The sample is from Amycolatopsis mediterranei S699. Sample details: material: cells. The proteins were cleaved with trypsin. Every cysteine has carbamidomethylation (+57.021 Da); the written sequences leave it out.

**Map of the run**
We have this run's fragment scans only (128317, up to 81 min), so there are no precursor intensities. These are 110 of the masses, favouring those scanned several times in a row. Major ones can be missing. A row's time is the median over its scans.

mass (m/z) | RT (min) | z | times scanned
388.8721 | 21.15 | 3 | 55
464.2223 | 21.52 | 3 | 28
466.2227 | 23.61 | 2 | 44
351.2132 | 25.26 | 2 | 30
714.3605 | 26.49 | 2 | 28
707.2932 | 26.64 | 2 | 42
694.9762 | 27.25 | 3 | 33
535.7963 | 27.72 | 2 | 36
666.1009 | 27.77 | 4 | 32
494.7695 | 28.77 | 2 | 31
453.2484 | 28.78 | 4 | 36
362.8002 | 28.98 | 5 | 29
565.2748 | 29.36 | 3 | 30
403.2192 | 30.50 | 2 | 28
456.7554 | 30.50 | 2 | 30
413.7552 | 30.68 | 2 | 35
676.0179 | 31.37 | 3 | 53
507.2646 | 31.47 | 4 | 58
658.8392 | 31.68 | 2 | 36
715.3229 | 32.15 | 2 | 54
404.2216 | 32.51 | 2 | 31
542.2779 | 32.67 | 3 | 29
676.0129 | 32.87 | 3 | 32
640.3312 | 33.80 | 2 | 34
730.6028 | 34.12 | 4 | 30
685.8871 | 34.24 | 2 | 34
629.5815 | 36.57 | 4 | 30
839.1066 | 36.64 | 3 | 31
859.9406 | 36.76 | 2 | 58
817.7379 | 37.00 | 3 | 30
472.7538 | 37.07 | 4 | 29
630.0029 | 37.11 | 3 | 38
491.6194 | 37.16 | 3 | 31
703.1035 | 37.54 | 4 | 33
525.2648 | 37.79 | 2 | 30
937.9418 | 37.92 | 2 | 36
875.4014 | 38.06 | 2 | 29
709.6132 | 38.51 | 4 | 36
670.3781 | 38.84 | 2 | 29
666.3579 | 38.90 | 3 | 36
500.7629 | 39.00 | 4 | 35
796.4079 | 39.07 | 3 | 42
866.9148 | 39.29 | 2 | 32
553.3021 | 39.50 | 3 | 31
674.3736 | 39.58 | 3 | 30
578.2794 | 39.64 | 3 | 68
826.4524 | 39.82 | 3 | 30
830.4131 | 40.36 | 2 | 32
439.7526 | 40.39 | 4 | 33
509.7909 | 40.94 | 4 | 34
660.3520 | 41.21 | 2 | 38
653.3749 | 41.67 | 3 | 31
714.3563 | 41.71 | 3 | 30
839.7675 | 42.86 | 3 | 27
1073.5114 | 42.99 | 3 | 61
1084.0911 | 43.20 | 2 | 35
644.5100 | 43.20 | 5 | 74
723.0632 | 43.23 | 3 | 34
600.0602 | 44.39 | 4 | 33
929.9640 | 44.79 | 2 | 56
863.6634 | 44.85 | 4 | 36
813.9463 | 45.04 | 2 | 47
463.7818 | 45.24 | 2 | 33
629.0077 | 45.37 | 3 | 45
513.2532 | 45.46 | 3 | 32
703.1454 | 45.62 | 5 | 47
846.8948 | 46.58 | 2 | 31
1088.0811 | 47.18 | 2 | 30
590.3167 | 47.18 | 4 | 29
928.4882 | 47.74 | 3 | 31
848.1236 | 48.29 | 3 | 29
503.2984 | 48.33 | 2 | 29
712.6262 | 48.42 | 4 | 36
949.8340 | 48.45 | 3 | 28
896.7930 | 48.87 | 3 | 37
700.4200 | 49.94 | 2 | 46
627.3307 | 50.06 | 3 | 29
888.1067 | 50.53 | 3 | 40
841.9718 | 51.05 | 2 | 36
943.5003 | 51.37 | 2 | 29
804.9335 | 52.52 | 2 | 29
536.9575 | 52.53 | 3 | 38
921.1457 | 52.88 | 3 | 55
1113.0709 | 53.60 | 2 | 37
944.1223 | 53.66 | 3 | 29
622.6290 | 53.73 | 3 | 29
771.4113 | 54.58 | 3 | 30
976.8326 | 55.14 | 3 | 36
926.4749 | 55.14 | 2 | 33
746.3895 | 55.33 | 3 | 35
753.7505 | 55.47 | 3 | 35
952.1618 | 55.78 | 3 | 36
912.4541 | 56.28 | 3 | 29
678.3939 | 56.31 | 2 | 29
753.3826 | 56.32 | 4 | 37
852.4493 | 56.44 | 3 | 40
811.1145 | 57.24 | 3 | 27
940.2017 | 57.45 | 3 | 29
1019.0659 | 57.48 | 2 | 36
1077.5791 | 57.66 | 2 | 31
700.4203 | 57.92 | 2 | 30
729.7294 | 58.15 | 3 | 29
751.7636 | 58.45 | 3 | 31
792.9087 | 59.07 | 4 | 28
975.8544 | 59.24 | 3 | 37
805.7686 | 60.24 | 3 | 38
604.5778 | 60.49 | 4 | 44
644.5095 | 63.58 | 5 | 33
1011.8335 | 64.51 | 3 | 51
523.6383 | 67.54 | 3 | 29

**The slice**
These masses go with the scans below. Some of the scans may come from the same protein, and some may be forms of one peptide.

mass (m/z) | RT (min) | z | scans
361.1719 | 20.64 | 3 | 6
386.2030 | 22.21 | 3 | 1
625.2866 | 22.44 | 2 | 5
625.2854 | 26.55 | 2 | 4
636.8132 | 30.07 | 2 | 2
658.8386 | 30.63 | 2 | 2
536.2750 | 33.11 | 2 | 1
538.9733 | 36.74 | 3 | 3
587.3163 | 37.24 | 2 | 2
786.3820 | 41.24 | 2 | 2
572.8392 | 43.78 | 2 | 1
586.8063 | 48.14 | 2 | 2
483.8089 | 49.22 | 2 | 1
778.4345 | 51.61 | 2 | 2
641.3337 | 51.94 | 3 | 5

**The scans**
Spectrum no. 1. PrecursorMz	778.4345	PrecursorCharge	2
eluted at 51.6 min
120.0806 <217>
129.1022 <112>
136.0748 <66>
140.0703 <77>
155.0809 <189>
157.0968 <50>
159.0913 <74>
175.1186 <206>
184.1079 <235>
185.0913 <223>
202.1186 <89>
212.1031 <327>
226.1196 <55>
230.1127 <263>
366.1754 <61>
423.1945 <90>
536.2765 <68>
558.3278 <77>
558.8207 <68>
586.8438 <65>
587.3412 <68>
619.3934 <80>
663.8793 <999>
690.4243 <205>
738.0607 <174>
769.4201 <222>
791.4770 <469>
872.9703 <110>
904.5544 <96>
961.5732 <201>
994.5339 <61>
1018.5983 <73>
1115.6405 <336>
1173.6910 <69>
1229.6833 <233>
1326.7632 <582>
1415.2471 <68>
Rank 1: QTPGGPGGITAALFLR (0.99)
Protein: Probable cytosol aminopeptidase (RAM_05400, A0A9R0NRZ9)
Explained peaks:
y14++: 663.8793
y14: 1326.7632
y7: 791.4770
y11: 1115.6405
b2-H2O: 212.1031
b2: 230.1127
y13: 1229.6833
prec-H2O++: 769.4201
immonium F: 120.0806
y1: 175.1186
y6: 690.4243
y9: 961.5732
PG internal: 155.0809
y8: 904.5544
b5-H2O: 423.1945
a2: 202.1186
y5: 619.3934
y11++: 558.3278
y10: 1018.5983
y12++ isotope: 587.3412
y12++: 586.8438
b4-H2O: 366.1754

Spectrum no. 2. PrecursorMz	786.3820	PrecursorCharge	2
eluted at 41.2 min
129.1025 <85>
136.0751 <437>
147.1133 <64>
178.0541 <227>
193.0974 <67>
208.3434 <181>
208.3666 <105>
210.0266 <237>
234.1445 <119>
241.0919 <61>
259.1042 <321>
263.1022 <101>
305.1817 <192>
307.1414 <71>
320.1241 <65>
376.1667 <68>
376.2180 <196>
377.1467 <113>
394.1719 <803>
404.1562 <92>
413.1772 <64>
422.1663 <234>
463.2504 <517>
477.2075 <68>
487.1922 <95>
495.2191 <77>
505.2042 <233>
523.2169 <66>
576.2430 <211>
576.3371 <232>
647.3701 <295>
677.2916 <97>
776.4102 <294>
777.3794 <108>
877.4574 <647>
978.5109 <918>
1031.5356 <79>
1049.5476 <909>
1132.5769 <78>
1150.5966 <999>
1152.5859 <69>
Rank 1: SGGGYTATTEALSAASK (0.99)
Protein: Excreted virulence factor EspC, type VII ESX diderm (RAM_21295, A0A9R0NY38)
Explained peaks:
y12: 1150.5966
y10: 978.5109
y11: 1049.5476
a5: 394.1719
y9: 877.4574
y5: 463.2504
immonium Y: 136.0751
b4: 259.1042
y7: 647.3701
y8: 776.4102
b5: 422.1663
b6-H2O: 505.2042
y6: 576.3371
b7-H2O: 576.2430
y4: 376.2180
y3: 305.1817
y2: 234.1445
prec-H2O++: 777.3794
b8-H2O: 677.2916
b5-H2O: 404.1562
y1-H2O: 129.1025
y11-H2O: 1031.5356
y12-H2O: 1132.5769
a6: 495.2191
b6: 523.2169
y1: 147.1133
b4-H2O: 241.0919

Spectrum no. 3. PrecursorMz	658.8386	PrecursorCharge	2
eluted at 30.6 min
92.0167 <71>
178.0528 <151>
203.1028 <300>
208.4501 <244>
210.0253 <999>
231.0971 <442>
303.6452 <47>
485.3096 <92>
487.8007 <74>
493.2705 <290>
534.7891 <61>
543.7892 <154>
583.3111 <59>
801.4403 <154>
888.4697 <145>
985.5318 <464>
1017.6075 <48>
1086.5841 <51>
Rank 1: TETPSTTNPLGAK (0.90)
Protein: Carbon-monoxide dehydrogenase large subunit (RAM_09495, A0A9R0U777)
Explained peaks:
y10: 985.5318
b2: 231.0971
a2: 203.1028
y10++: 493.2705
y11++: 543.7892
y8: 801.4403
y9: 888.4697
y5: 485.3096
y11-H2O++: 534.7891
y11: 1086.5841

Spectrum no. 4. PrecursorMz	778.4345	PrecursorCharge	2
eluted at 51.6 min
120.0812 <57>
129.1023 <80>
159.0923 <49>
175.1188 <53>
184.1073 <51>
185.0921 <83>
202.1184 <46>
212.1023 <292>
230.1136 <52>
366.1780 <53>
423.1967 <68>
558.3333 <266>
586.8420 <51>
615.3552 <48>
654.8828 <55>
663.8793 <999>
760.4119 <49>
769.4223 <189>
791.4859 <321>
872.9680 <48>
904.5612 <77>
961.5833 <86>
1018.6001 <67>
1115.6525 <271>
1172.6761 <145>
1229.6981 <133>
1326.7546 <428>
Same precursor as scan 1 and at about the same time. The peaks in common include that scan's y9, y10, y11, y11++, y12++, y13, y14 and y14++.
Rank 1: QTPGGPGGITAALFLR (0.99)
Protein: Probable cytosol aminopeptidase (RAM_05400, A0A9R0NRZ9)
Explained peaks:
y14++: 663.8793
y14: 1326.7546
b2-H2O: 212.1023
y11: 1115.6525
y11++: 558.3333
prec-H2O++: 769.4223
y12: 1172.6761
y13: 1229.6981
y9: 961.5833
y8: 904.5612
b5-H2O: 423.1967
y10: 1018.6001
immonium F: 120.0812
b4-H2O: 366.1780
y1: 175.1188
b2: 230.1136
y12++: 586.8420
y13++: 615.3552
a2: 202.1184

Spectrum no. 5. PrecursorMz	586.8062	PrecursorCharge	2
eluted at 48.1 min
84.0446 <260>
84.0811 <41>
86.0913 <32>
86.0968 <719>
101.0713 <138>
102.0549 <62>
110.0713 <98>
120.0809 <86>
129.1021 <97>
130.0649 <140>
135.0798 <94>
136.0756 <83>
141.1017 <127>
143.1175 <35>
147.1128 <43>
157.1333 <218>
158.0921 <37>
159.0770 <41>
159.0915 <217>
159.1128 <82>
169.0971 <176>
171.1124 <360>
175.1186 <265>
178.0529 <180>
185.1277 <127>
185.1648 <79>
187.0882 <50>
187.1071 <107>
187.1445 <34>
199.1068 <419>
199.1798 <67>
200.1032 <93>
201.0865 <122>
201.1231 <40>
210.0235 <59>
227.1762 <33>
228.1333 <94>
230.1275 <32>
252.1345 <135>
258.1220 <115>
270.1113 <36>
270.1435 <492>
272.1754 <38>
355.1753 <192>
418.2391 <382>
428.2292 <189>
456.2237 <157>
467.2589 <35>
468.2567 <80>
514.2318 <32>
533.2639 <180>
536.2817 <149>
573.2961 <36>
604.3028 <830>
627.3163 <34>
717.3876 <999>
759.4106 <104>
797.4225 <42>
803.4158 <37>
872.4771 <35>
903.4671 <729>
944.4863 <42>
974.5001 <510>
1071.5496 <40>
Rank 1: TPAWLADTAAR (0.99)
Protein: Probable cytosol aminopeptidase (RAM_05400, A0A9R0NRZ9)
Explained peaks:
y7: 717.3876
y6: 604.3028
y8: 903.4671
immonium L/I: 86.0968
y9: 974.5001
b3: 270.1435
b2: 199.1068
y4: 418.2391
a2: 171.1124
y1: 175.1186
LA-CO internal: 157.1333
immonium W: 159.0915
PAW internal: 355.1753
a4: 428.2292
y5: 533.2639
PA internal: 169.0971
b4: 456.2237
y10++: 536.2817
b3-H2O: 252.1345
PA-CO internal: 141.1017
LA internal: 185.1277
AW internal: 258.1220
PAWL internal: 468.2567
y10: 1071.5496
y1-NH3: 158.0921
AW-CO internal: 230.1275

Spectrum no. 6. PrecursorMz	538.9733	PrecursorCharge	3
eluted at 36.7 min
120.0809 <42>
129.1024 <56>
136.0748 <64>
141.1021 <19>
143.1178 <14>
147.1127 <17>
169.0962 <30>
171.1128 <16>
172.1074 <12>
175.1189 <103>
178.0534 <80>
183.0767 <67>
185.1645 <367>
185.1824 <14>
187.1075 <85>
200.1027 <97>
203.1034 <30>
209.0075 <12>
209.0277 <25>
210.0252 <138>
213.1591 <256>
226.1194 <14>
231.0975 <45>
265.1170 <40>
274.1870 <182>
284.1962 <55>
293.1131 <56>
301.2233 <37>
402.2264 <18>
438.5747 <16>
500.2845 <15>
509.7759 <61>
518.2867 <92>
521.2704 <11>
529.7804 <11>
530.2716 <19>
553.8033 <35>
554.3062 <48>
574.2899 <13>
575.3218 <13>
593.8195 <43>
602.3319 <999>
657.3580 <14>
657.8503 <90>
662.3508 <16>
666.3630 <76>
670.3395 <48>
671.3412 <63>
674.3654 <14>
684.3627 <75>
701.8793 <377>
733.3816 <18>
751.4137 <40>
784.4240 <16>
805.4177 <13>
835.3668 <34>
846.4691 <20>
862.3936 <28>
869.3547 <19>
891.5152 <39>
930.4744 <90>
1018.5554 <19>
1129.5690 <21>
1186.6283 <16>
Rank 1: LVAQPAPQGPRPEVR (0.99)
Protein: Penicillin amidase family protein (RAM_34450, A0A9R0P314)
Explained peaks:
y11++: 602.3319
y13++: 701.8793
a2: 185.1645
b2: 213.1591
y2: 274.1870
y1: 175.1189
AQ internal: 200.1027
y9++: 518.2867
y12-NH3++: 657.8503
y12++: 666.3630
y9-NH3++: 509.7759
b3: 284.1962
y10++ isotope: 554.3062
y11-NH3++: 593.8195
y14++: 751.4137
y10++: 553.8033
PA internal: 169.0962
PA-CO internal: 141.1021
y11-NH3: 1186.6283
VA internal: 171.1128
y4: 500.2845
QP internal: 226.1194
y12-H2O++: 657.3580
VA-CO internal: 143.1178
AQ-CO internal: 172.1074

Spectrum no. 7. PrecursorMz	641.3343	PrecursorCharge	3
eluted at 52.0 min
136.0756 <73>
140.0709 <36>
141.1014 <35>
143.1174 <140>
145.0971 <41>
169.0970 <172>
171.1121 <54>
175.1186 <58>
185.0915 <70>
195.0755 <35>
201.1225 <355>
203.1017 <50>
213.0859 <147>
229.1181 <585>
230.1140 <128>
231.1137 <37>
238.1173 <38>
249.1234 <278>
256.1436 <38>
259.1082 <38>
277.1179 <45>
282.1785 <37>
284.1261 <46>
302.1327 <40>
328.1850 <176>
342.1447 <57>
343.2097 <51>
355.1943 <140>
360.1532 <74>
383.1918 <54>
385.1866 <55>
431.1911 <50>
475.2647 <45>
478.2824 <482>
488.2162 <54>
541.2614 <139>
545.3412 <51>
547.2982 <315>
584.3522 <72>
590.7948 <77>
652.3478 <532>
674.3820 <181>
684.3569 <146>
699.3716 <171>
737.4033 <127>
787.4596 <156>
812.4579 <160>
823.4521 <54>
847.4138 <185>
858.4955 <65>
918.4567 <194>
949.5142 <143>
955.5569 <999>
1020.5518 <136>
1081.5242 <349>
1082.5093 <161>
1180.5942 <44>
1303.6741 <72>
Rank 1: EFTAGLPWAHLDIAGPAR (0.99)
Protein: Probable cytosol aminopeptidase (RAM_05400, A0A9R0NRZ9)
Explained peaks:
y12++: 652.3478
a2: 249.1234
y7: 699.3716
y8: 812.4579
y9: 949.5142
y10: 1020.5518
TAG internal: 230.1140
y14++: 737.4033
b3-H2O: 360.1532
y6: 584.3522
y12: 1303.6741
y1: 175.1186
y16++: 823.4521
b5-H2O: 488.2162
y3: 343.2097
b4-H2O: 431.1911
b2: 277.1179
y9++: 475.2647
b2-H2O: 259.1082
Likely interfering peptide: ETAVLDLVYAYHPQFR, 3+, precursor 641.33. Ions: b3 302.1327, y4 547.2982, y5 684.3569, y6 847.4138, y7 918.4567, y8 1081.5242, y9 1180.5942

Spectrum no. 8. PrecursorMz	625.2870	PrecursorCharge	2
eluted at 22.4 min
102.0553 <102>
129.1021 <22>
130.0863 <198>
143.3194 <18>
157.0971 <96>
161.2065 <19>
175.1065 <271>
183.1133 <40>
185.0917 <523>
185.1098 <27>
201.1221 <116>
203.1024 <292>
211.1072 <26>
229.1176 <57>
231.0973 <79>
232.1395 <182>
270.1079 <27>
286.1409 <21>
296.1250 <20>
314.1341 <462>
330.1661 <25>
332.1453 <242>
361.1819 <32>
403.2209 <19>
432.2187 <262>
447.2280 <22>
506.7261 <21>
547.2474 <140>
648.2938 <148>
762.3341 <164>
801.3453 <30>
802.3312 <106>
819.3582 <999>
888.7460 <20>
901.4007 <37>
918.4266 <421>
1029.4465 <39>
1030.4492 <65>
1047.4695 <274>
Rank 1: TTEVGNTDAEGR (0.99)
Protein: Probable cytosol aminopeptidase (RAM_05400, A0A9R0NRZ9)
Explained peaks:
y8: 819.3582
b2-H2O: 185.0917
b3-H2O: 314.1341
y9: 918.4266
b2: 203.1024
y10: 1047.4695
a2: 175.1065
y4: 432.2187
b3: 332.1453
y2: 232.1395
y7: 762.3341
y6: 648.2938
y5: 547.2474
EV-CO internal: 201.1221
y8-NH3: 802.3312
immonium E: 102.0553
VG internal: 157.0971
TE internal: 231.0973
y10-NH3: 1030.4492
EV internal: 229.1176
y9-NH3: 901.4007
y3: 361.1819
y8-H2O: 801.3453
EV-H2O internal: 211.1072
TEV internal: 330.1661
VG-CO internal: 129.1021
EVG internal: 286.1409

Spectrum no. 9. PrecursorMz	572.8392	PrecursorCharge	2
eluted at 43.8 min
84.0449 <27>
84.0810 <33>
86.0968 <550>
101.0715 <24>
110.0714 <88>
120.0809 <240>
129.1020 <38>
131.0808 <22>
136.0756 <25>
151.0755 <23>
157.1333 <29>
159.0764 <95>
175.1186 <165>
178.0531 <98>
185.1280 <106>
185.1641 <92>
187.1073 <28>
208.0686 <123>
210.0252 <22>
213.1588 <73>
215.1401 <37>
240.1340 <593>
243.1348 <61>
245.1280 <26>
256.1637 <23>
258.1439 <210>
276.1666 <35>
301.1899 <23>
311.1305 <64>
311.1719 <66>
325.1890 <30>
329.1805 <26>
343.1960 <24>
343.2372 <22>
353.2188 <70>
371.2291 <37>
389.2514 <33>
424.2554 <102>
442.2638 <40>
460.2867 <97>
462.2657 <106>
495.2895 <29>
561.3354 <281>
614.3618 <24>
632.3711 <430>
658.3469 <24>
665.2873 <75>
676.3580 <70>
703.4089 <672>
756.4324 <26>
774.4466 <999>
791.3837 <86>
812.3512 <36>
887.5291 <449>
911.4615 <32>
Rank 1: ASVLAAATALTR (0.99)
Protein: Probable cytosol aminopeptidase (RAM_05400, A0A9R0NRZ9)
Explained peaks:
y8: 774.4466
y7: 703.4089
b3-H2O: 240.1340
immonium L/I: 86.0968
y9: 887.5291
y6: 632.3711
y5: 561.3354
b3: 258.1439
y1: 175.1186
LA internal: 185.1280
b5-H2O: 424.2554
y4: 460.2867
b2: 159.0764
VL-CO internal: 185.1641
VL internal: 213.1588
b4-H2O: 353.2188
b5: 442.2638
b4: 371.2291
LT internal: 215.1401
y2: 276.1666
y3: 389.2514
b6-H2O: 495.2895
LA-CO internal: 157.1333
SV internal: 187.1073
y6-H2O: 614.3618
LAA internal: 256.1637
a2: 131.0808
Likely interfering peptide: HPDSDIFLDDVTVSR, 3+, precursor 572.61. Ions: y4 462.2657, b6 665.2873, y6 676.3580, y7 791.3837, b7 812.3512

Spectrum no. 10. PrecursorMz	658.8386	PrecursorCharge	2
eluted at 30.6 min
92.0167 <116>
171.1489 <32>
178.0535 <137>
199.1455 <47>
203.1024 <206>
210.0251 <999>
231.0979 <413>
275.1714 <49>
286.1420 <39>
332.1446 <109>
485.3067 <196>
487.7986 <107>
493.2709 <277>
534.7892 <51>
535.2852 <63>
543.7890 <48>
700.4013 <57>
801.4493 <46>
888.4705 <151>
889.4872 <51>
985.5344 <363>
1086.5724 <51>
Same precursor as scan 3 and at about the same time. The peaks in common include that scan's b2, y5, y8, y9, y10, y10++, y11 and y11++.
Rank 1: TETPSTTNPLGAK (0.99)
Protein: Carbon-monoxide dehydrogenase large subunit (RAM_09495, A0A9R0U777)
Explained peaks:
b2: 231.0979
y10: 985.5344
y10++: 493.2709
a2: 203.1024
y5: 485.3067
y9: 888.4705
b3: 332.1446
y11-NH3++: 535.2852
y7: 700.4013
y11: 1086.5724
y11-H2O++: 534.7892
y3: 275.1714
y11++: 543.7890
y8: 801.4493
TPS internal: 286.1420

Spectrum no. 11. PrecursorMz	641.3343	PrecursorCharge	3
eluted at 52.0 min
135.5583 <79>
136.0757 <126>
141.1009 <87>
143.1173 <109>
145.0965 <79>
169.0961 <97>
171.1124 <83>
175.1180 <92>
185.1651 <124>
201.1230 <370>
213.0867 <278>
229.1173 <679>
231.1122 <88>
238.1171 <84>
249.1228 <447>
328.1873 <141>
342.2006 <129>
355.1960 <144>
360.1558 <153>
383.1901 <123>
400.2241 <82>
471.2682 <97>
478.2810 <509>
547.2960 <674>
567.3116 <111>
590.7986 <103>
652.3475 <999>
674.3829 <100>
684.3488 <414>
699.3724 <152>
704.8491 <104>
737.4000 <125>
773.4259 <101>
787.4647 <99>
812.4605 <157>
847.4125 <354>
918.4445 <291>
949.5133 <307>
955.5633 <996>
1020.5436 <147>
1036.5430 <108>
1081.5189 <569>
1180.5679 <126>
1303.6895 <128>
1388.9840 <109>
Same precursor as scan 7 and at about the same time. Recurring here: that scan's y1, y7, y8, y9, y10, y12, y12++ and y14++.
Rank 1: EFTAGLPWAHLDIAGPAR (0.99)
Protein: Probable cytosol aminopeptidase (RAM_05400, A0A9R0NRZ9)
Explained peaks:
y12++: 652.3475
a2: 249.1228
y9: 949.5133
y8: 812.4605
b3-H2O: 360.1558
y7: 699.3724
y10: 1020.5436
LDI internal: 342.2006
y12: 1303.6895
y14++: 737.4000
y5: 471.2682
y1: 175.1180
y4: 400.2241

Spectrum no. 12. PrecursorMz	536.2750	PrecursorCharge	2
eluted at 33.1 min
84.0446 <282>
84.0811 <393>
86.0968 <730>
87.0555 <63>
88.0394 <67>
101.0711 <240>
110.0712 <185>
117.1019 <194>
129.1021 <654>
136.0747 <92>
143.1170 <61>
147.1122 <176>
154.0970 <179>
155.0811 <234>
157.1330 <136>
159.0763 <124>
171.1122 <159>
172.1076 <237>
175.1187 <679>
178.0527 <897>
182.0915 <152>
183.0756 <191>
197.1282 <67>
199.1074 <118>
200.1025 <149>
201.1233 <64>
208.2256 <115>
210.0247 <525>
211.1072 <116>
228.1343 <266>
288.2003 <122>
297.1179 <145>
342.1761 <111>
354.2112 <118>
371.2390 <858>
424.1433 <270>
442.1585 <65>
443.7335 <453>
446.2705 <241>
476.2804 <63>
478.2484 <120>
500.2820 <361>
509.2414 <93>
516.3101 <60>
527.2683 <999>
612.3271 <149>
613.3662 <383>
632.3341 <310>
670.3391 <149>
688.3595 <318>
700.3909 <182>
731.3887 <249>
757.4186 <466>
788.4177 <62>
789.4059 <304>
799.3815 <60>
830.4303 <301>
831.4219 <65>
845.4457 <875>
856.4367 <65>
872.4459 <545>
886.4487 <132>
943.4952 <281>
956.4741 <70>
Rank 1: QADGSLEPVR (0.99)
Protein: Penicillin amidase family protein (RAM_34450, A0A9R0P314)
Explained peaks:
prec-H2O++: 527.2683
y3: 371.2390
immonium L/I: 86.0968
y1: 175.1187
y8: 872.4459
y7: 757.4186
y5: 613.3662
y4: 500.2820
immonium E-H2O: 84.0446
a1: 101.0711
a2: 172.1076
b2-NH3: 183.0756
y6: 700.3909
b2-H2O: 182.0915
b2: 200.1025
b3-H2O: 297.1179
y3-NH3: 354.2112
PV internal: 197.1282
immonium D: 88.0394
b5-NH3: 442.1585
SL internal: 201.1233

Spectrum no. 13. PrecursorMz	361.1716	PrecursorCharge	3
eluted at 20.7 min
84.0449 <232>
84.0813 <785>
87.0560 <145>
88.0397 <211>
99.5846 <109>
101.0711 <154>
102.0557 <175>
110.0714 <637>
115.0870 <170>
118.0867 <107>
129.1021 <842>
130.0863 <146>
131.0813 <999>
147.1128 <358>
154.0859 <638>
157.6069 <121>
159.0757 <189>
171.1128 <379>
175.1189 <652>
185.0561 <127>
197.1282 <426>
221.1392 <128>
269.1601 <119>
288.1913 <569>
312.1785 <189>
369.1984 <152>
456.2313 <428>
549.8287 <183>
Rank 1: no peptide assigned

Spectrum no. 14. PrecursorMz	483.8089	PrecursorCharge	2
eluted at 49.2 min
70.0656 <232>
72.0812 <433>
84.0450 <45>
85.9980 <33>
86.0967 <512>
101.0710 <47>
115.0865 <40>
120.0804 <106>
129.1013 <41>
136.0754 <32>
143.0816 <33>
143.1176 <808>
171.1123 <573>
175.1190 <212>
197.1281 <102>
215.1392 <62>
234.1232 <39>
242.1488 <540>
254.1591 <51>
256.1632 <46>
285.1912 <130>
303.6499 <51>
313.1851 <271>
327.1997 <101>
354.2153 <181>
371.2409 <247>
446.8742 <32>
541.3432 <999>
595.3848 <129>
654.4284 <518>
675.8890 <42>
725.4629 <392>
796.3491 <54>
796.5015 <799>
Rank 1: AVAALGLPVR (0.99)
Protein: Probable cytosol aminopeptidase (RAM_05400, A0A9R0NRZ9)
Explained peaks:
y5: 541.3432
a2: 143.1176
y8: 796.5015
b2: 171.1123
b3: 242.1488
y6: 654.4284
immonium L/I: 86.0967
immonium V: 72.0812
y7: 725.4629
b4: 313.1851
y3: 371.2409
immonium P: 70.0656
y1: 175.1190
y3-NH3: 354.2153
a4: 285.1912
PV internal: 197.1281
AAL internal: 256.1632
AA-CO internal: 115.0865
AA internal: 143.0816

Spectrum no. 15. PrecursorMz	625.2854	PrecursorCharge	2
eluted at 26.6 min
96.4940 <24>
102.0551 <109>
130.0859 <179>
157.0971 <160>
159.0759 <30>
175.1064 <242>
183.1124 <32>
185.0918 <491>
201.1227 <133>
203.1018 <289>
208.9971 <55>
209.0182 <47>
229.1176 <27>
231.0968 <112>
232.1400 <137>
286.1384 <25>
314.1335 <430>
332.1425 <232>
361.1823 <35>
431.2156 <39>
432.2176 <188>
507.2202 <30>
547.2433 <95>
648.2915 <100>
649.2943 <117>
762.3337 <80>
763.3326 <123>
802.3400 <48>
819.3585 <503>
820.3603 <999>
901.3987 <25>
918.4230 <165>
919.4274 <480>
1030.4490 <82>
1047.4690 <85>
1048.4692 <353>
Same precursor as scan 8, but 4 min later. The peaks in common include scan 8's y3, y4, y5, y6, y7, y8, y9 and y10.
Rank 1: TTEVGNTDAEGR (0.99)
Protein: Probable cytosol aminopeptidase (RAM_05400, A0A9R0NRZ9)
Explained peaks:
y8: 819.3585
b2-H2O: 185.0918
b3-H2O: 314.1335
b2: 203.1018
a2: 175.1064
b3: 332.1425
y4: 432.2176
y9: 918.4230
VG internal: 157.0971
y2: 232.1400
EV-CO internal: 201.1227
TE internal: 231.0968
immonium E: 102.0551
y6: 648.2915
y5: 547.2433
y10: 1047.4690
y10-NH3: 1030.4490
y7: 762.3337
y8-NH3: 802.3400
b4: 431.2156
y3: 361.1823
EV internal: 229.1176
y9-NH3: 901.3987
EVG internal: 286.1384

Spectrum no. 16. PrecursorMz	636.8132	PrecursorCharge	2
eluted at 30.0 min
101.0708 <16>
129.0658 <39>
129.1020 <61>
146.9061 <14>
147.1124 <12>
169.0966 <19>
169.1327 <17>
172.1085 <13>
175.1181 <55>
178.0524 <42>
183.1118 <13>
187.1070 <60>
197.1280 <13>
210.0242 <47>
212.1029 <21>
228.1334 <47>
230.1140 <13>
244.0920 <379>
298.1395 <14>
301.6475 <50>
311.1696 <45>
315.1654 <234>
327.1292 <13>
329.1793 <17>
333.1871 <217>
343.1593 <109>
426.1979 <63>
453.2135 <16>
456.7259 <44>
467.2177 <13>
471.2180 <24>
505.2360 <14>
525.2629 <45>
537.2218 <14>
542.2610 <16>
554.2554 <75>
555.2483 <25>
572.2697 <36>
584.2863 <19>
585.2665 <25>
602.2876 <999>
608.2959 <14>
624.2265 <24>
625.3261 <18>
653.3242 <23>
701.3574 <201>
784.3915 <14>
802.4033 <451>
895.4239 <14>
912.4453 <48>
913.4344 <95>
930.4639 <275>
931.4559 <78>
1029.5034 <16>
Rank 1: AGDVQTVPGDGTR (0.99)
Protein: Probable cytosol aminopeptidase (RAM_05400, A0A9R0NRZ9)
Explained peaks:
y6: 602.2876
y8: 802.4033
b3: 244.0920
y9: 930.4639
a4: 315.1654
y3: 333.1871
y7: 701.3574
b4: 343.1593
y9-NH3: 913.4344
b6-H2O: 554.2554
y1: 175.1181
y6++: 301.6475
y9-H2O: 912.4453
VQ internal: 228.1334
VQT-H2O internal: 311.1696
y9-H2O++: 456.7259
b2: 129.0658
b6: 572.2697
y6-NH3: 585.2665
b5: 471.2180
b7-H2O: 653.3242
QT-H2O internal: 212.1029
VQT internal: 329.1793
VP-CO internal: 169.1327
a2: 101.0708
b5-H2O: 453.2135
y5: 505.2360
y8-H2O: 784.3915
QT internal: 230.1140
PGDG internal: 327.1292
VP internal: 197.1280

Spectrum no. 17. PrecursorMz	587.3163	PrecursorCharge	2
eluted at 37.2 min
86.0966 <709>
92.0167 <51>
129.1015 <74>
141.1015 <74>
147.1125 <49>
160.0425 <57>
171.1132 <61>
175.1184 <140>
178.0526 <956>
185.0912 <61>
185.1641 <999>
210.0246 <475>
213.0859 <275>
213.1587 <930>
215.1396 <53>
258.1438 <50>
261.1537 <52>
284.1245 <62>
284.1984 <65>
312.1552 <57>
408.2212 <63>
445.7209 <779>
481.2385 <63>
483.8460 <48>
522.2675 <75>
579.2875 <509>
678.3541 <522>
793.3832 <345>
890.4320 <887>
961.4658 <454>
Rank 1: VIAPDVGGGFGGK (0.99)
Protein: Carbon-monoxide dehydrogenase large subunit (RAM_09495, A0A9R0U777)
Explained peaks:
a2: 185.1641
b2: 213.1587
y10: 890.4320
y10++: 445.7209
immonium L/I: 86.0966
y8: 678.3541
y7: 579.2875
y11: 961.4658
y9: 793.3832
PD internal: 213.0859
y6: 522.2675
y1-H2O: 129.1015
b3: 284.1984
y11++: 481.2385
y4: 408.2212
APD internal: 284.1245
PD-CO internal: 185.0912
PDV internal: 312.1552
y3: 261.1537
y1: 147.1125

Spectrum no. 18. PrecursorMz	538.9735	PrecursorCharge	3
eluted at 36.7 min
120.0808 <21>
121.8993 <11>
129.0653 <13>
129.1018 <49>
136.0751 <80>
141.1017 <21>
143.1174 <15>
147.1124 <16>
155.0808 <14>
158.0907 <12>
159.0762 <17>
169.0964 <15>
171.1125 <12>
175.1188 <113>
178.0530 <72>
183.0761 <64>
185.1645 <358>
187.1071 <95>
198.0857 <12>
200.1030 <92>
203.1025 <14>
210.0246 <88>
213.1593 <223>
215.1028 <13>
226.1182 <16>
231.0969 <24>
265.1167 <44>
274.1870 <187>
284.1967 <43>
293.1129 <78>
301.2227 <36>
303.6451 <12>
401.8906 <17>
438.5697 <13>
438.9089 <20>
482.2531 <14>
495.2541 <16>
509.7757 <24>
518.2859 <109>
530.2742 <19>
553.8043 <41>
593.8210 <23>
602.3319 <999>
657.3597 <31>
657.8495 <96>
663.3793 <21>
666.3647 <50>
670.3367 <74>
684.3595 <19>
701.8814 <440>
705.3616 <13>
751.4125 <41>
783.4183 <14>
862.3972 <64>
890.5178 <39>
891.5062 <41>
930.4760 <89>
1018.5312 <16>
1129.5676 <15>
Same precursor as scan 6 and at about the same time. Recurring here: scan 6's y1, y2, y9++, y10++, y11++, y12++, y13++ and y14++.
Rank 1: LVAQPAPQGPRPEVR (0.99)
Protein: Penicillin amidase family protein (RAM_34450, A0A9R0P314)
Explained peaks:
y11++: 602.3319
y13++: 701.8814
a2: 185.1645
b2: 213.1593
y2: 274.1870
y1: 175.1188
y9++: 518.2859
y12-NH3++: 657.8495
AQ internal: 200.1030
y12++: 666.3647
b3: 284.1967
y10++: 553.8043
y14++: 751.4125
y12-H2O++: 657.3597
y9-NH3++: 509.7757
y11-NH3++: 593.8210
PA-CO internal: 141.1017
QP internal: 226.1182
y9-NH3: 1018.5312
PA internal: 169.0964
VA-CO internal: 143.1174
GP internal: 155.0808
VA internal: 171.1125
y1-NH3: 158.0907

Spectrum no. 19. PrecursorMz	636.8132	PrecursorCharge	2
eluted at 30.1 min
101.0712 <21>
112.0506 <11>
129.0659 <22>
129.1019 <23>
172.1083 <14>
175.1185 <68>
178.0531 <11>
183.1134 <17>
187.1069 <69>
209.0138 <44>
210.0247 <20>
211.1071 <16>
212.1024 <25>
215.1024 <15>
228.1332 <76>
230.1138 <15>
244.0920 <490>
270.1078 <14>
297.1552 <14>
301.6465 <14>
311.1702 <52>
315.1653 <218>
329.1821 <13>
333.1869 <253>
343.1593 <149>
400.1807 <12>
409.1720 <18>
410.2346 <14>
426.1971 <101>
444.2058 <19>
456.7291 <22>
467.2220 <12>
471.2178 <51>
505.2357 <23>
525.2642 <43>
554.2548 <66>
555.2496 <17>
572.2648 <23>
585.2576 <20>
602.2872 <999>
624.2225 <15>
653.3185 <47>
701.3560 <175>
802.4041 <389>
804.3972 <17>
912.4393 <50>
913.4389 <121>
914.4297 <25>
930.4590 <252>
The same precursor as scan 16 and at about the same time. The peaks in common include scan 16's y1, y3, y5, y6, y6++, y7, y8 and y9.
Rank 1: AGDVQTVPGDGTR (0.99)
Protein: Probable cytosol aminopeptidase (RAM_05400, A0A9R0NRZ9)
Explained peaks:
y6: 602.2872
b3: 244.0920
y8: 802.4041
y3: 333.1869
y9: 930.4590
a4: 315.1653
y7: 701.3560
b4: 343.1593
y9-NH3: 913.4389
VQ internal: 228.1332
DV-CO internal: 187.1069
y1: 175.1185
b6-H2O: 554.2548
VQT-H2O internal: 311.1702
b5: 471.2178
b7-H2O: 653.3185
QT-H2O internal: 212.1024
y5: 505.2357
b6: 572.2648
y9-H2O++: 456.7291
b2: 129.0659
a2: 101.0712
y6-NH3: 585.2576
DVQT internal: 444.2058
QT internal: 230.1138
DV internal: 215.1024
y6++: 301.6465
PGD internal: 270.1078
VQT internal: 329.1821
GDVQ internal: 400.1807

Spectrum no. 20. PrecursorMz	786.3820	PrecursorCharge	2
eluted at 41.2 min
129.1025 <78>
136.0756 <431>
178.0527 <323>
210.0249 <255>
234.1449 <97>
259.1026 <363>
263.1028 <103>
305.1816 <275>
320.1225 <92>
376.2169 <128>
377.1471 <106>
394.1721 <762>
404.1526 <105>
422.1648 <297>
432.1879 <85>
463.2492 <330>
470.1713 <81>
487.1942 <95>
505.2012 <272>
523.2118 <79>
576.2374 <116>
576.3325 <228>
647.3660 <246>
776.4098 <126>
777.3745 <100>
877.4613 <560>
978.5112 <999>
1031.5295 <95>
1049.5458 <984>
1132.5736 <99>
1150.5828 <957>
Same precursor as scan 2 and at about the same time. The peaks in common include scan 2's y5, y6, y7, y8, y9, y10, y11 and y12.
Rank 1: SGGGYTATTEALSAASK (0.99)
Protein: Excreted virulence factor EspC, type VII ESX diderm (RAM_21295, A0A9R0NY38)
Explained peaks:
y10: 978.5112
y11: 1049.5458
y12: 1150.5828
a5: 394.1721
y9: 877.4613
immonium Y: 136.0756
b4: 259.1026
y5: 463.2492
b5: 422.1648
y3: 305.1816
b6-H2O: 505.2012
y7: 647.3660
y6: 576.3325
y4: 376.2169
y8: 776.4098
b7-H2O: 576.2374
b5-H2O: 404.1526
prec-H2O++: 777.3745
y12-H2O: 1132.5736
y2: 234.1449
y11-H2O: 1031.5295
b6: 523.2118
y1-H2O: 129.1025

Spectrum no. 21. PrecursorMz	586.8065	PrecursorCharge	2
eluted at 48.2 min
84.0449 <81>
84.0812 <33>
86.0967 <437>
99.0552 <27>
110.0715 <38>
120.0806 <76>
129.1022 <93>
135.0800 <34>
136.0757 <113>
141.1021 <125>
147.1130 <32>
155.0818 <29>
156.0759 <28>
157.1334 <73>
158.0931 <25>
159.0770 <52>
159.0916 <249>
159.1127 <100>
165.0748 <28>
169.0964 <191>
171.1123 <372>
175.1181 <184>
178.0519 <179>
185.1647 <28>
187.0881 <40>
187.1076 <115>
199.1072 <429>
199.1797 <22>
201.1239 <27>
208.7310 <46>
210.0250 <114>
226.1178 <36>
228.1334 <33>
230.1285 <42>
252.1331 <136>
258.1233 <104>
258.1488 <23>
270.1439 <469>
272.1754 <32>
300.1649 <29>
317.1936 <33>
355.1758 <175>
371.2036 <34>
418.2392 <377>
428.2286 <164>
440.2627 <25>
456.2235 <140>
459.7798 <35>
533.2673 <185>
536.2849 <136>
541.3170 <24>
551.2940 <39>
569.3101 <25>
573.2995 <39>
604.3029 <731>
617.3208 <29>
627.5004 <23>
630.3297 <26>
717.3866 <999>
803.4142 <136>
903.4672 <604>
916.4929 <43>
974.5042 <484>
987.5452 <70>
Same precursor as scan 5 and at about the same time. Recurring here: that scan's y1, y4, y5, y6, y7, y8, y9 and y10++.
Rank 1: TPAWLADTAAR (0.99)
Protein: Probable cytosol aminopeptidase (RAM_05400, A0A9R0NRZ9)
Explained peaks:
y7: 717.3866
y6: 604.3029
y8: 903.4672
y9: 974.5042
b3: 270.1439
immonium L/I: 86.0967
b2: 199.1072
y4: 418.2392
a2: 171.1123
immonium W: 159.0916
PA internal: 169.0964
y5: 533.2673
y1: 175.1181
PAW internal: 355.1758
a4: 428.2286
b4: 456.2235
b3-H2O: 252.1331
y10++: 536.2849
PA-CO internal: 141.1021
AW internal: 258.1233
AW-CO internal: 230.1285
b5-H2O: 551.2940
y3: 317.1936
y3-NH3: 300.1649
y1-NH3: 158.0931
b5: 569.3101

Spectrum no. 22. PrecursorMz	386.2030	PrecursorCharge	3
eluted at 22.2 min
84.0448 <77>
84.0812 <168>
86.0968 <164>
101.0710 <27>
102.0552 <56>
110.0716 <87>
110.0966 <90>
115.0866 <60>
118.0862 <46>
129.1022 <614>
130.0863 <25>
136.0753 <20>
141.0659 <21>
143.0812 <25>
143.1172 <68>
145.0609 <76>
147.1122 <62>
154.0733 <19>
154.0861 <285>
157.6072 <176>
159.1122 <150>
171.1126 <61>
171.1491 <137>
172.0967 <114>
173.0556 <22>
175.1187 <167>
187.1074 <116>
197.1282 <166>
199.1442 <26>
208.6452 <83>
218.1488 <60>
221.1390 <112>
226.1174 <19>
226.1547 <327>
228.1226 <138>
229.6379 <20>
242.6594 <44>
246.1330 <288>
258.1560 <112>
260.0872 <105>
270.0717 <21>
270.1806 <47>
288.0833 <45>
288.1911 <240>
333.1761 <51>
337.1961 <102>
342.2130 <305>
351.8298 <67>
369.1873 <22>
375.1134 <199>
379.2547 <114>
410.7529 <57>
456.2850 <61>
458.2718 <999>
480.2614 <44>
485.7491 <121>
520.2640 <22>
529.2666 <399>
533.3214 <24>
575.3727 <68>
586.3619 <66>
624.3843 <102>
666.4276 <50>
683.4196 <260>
Rank 1: VSGDDPKPSVR (0.99)
Protein: Probable cytosol aminopeptidase (RAM_05400, A0A9R0NRZ9)
Explained peaks:
y4: 458.2718
y10++: 529.2666
y6++: 342.2130
y6: 683.4196
SGDD internal: 375.1134
immonium K-NH3: 84.0812
y1: 175.1187
a2: 159.1122
y9++: 485.7491
b2: 187.1074
SGD internal: 260.0872
y5: 586.3619
GDD internal: 288.0833
y10-H2O++: 520.2640
y4++: 229.6379
b3-H2O: 226.1174

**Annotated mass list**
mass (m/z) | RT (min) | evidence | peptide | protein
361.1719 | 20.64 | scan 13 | unknown | -
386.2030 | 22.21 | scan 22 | VSGDDPKPSVR | Probable cytosol aminopeptidase (A0A9R0NRZ9)
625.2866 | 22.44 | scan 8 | TTEVGNTDAEGR | Probable cytosol aminopeptidase (A0A9R0NRZ9)
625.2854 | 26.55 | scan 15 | TTEVGNTDAEGR | Probable cytosol aminopeptidase (A0A9R0NRZ9)
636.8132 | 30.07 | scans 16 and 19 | AGDVQTVPGDGTR | Probable cytosol aminopeptidase (A0A9R0NRZ9)
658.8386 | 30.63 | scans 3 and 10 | TETPSTTNPLGAK | Carbon-monoxide dehydrogenase large subunit (A0A9R0U777)
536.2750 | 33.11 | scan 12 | QADGSLEPVR | Penicillin amidase family protein (A0A9R0P314)
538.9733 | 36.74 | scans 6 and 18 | LVAQPAPQGPRPEVR | Penicillin amidase family protein (A0A9R0P314)
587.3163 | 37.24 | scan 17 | VIAPDVGGGFGGK | Carbon-monoxide dehydrogenase large subunit (A0A9R0U777)
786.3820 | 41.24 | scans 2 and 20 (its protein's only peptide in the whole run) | SGGGYTATTEALSAASK | Excreted virulence factor EspC, type VII ESX diderm (A0A9R0NY38) (rests on one peptide)
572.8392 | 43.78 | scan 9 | ASVLAAATALTR | Probable cytosol aminopeptidase (A0A9R0NRZ9)
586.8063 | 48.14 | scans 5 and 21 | TPAWLADTAAR | Probable cytosol aminopeptidase (A0A9R0NRZ9)
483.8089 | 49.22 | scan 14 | AVAALGLPVR | Probable cytosol aminopeptidase (A0A9R0NRZ9)
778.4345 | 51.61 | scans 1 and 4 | QTPGGPGGITAALFLR | Probable cytosol aminopeptidase (A0A9R0NRZ9)
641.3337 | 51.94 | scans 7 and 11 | EFTAGLPWAHLDIAGPAR | Probable cytosol aminopeptidase (A0A9R0NRZ9)

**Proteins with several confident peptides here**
- Scans 1, 4, 5, 7, 8, 9, 11, 14, 15, 16, 19, 21 and 22: 8 peptides of Probable cytosol aminopeptidase (RAM_05400, A0A9R0NRZ9). These scans cover residues 23-35, 126-136, 154-165, 176-186, 278-287, 317-328 and 412-445 of its 473 residues.
- Scans 3, 10 and 17: 2 peptides of Carbon-monoxide dehydrogenase large subunit (RAM_09495, A0A9R0U777). These scans cover residues 248-260 and 729-741 of its 813 residues.
- Scans 6, 12 and 18: 2 peptides of Penicillin amidase family protein (RAM_34450, A0A9R0P314). These scans cover residues 120-134 and 340-349 of its 785 residues.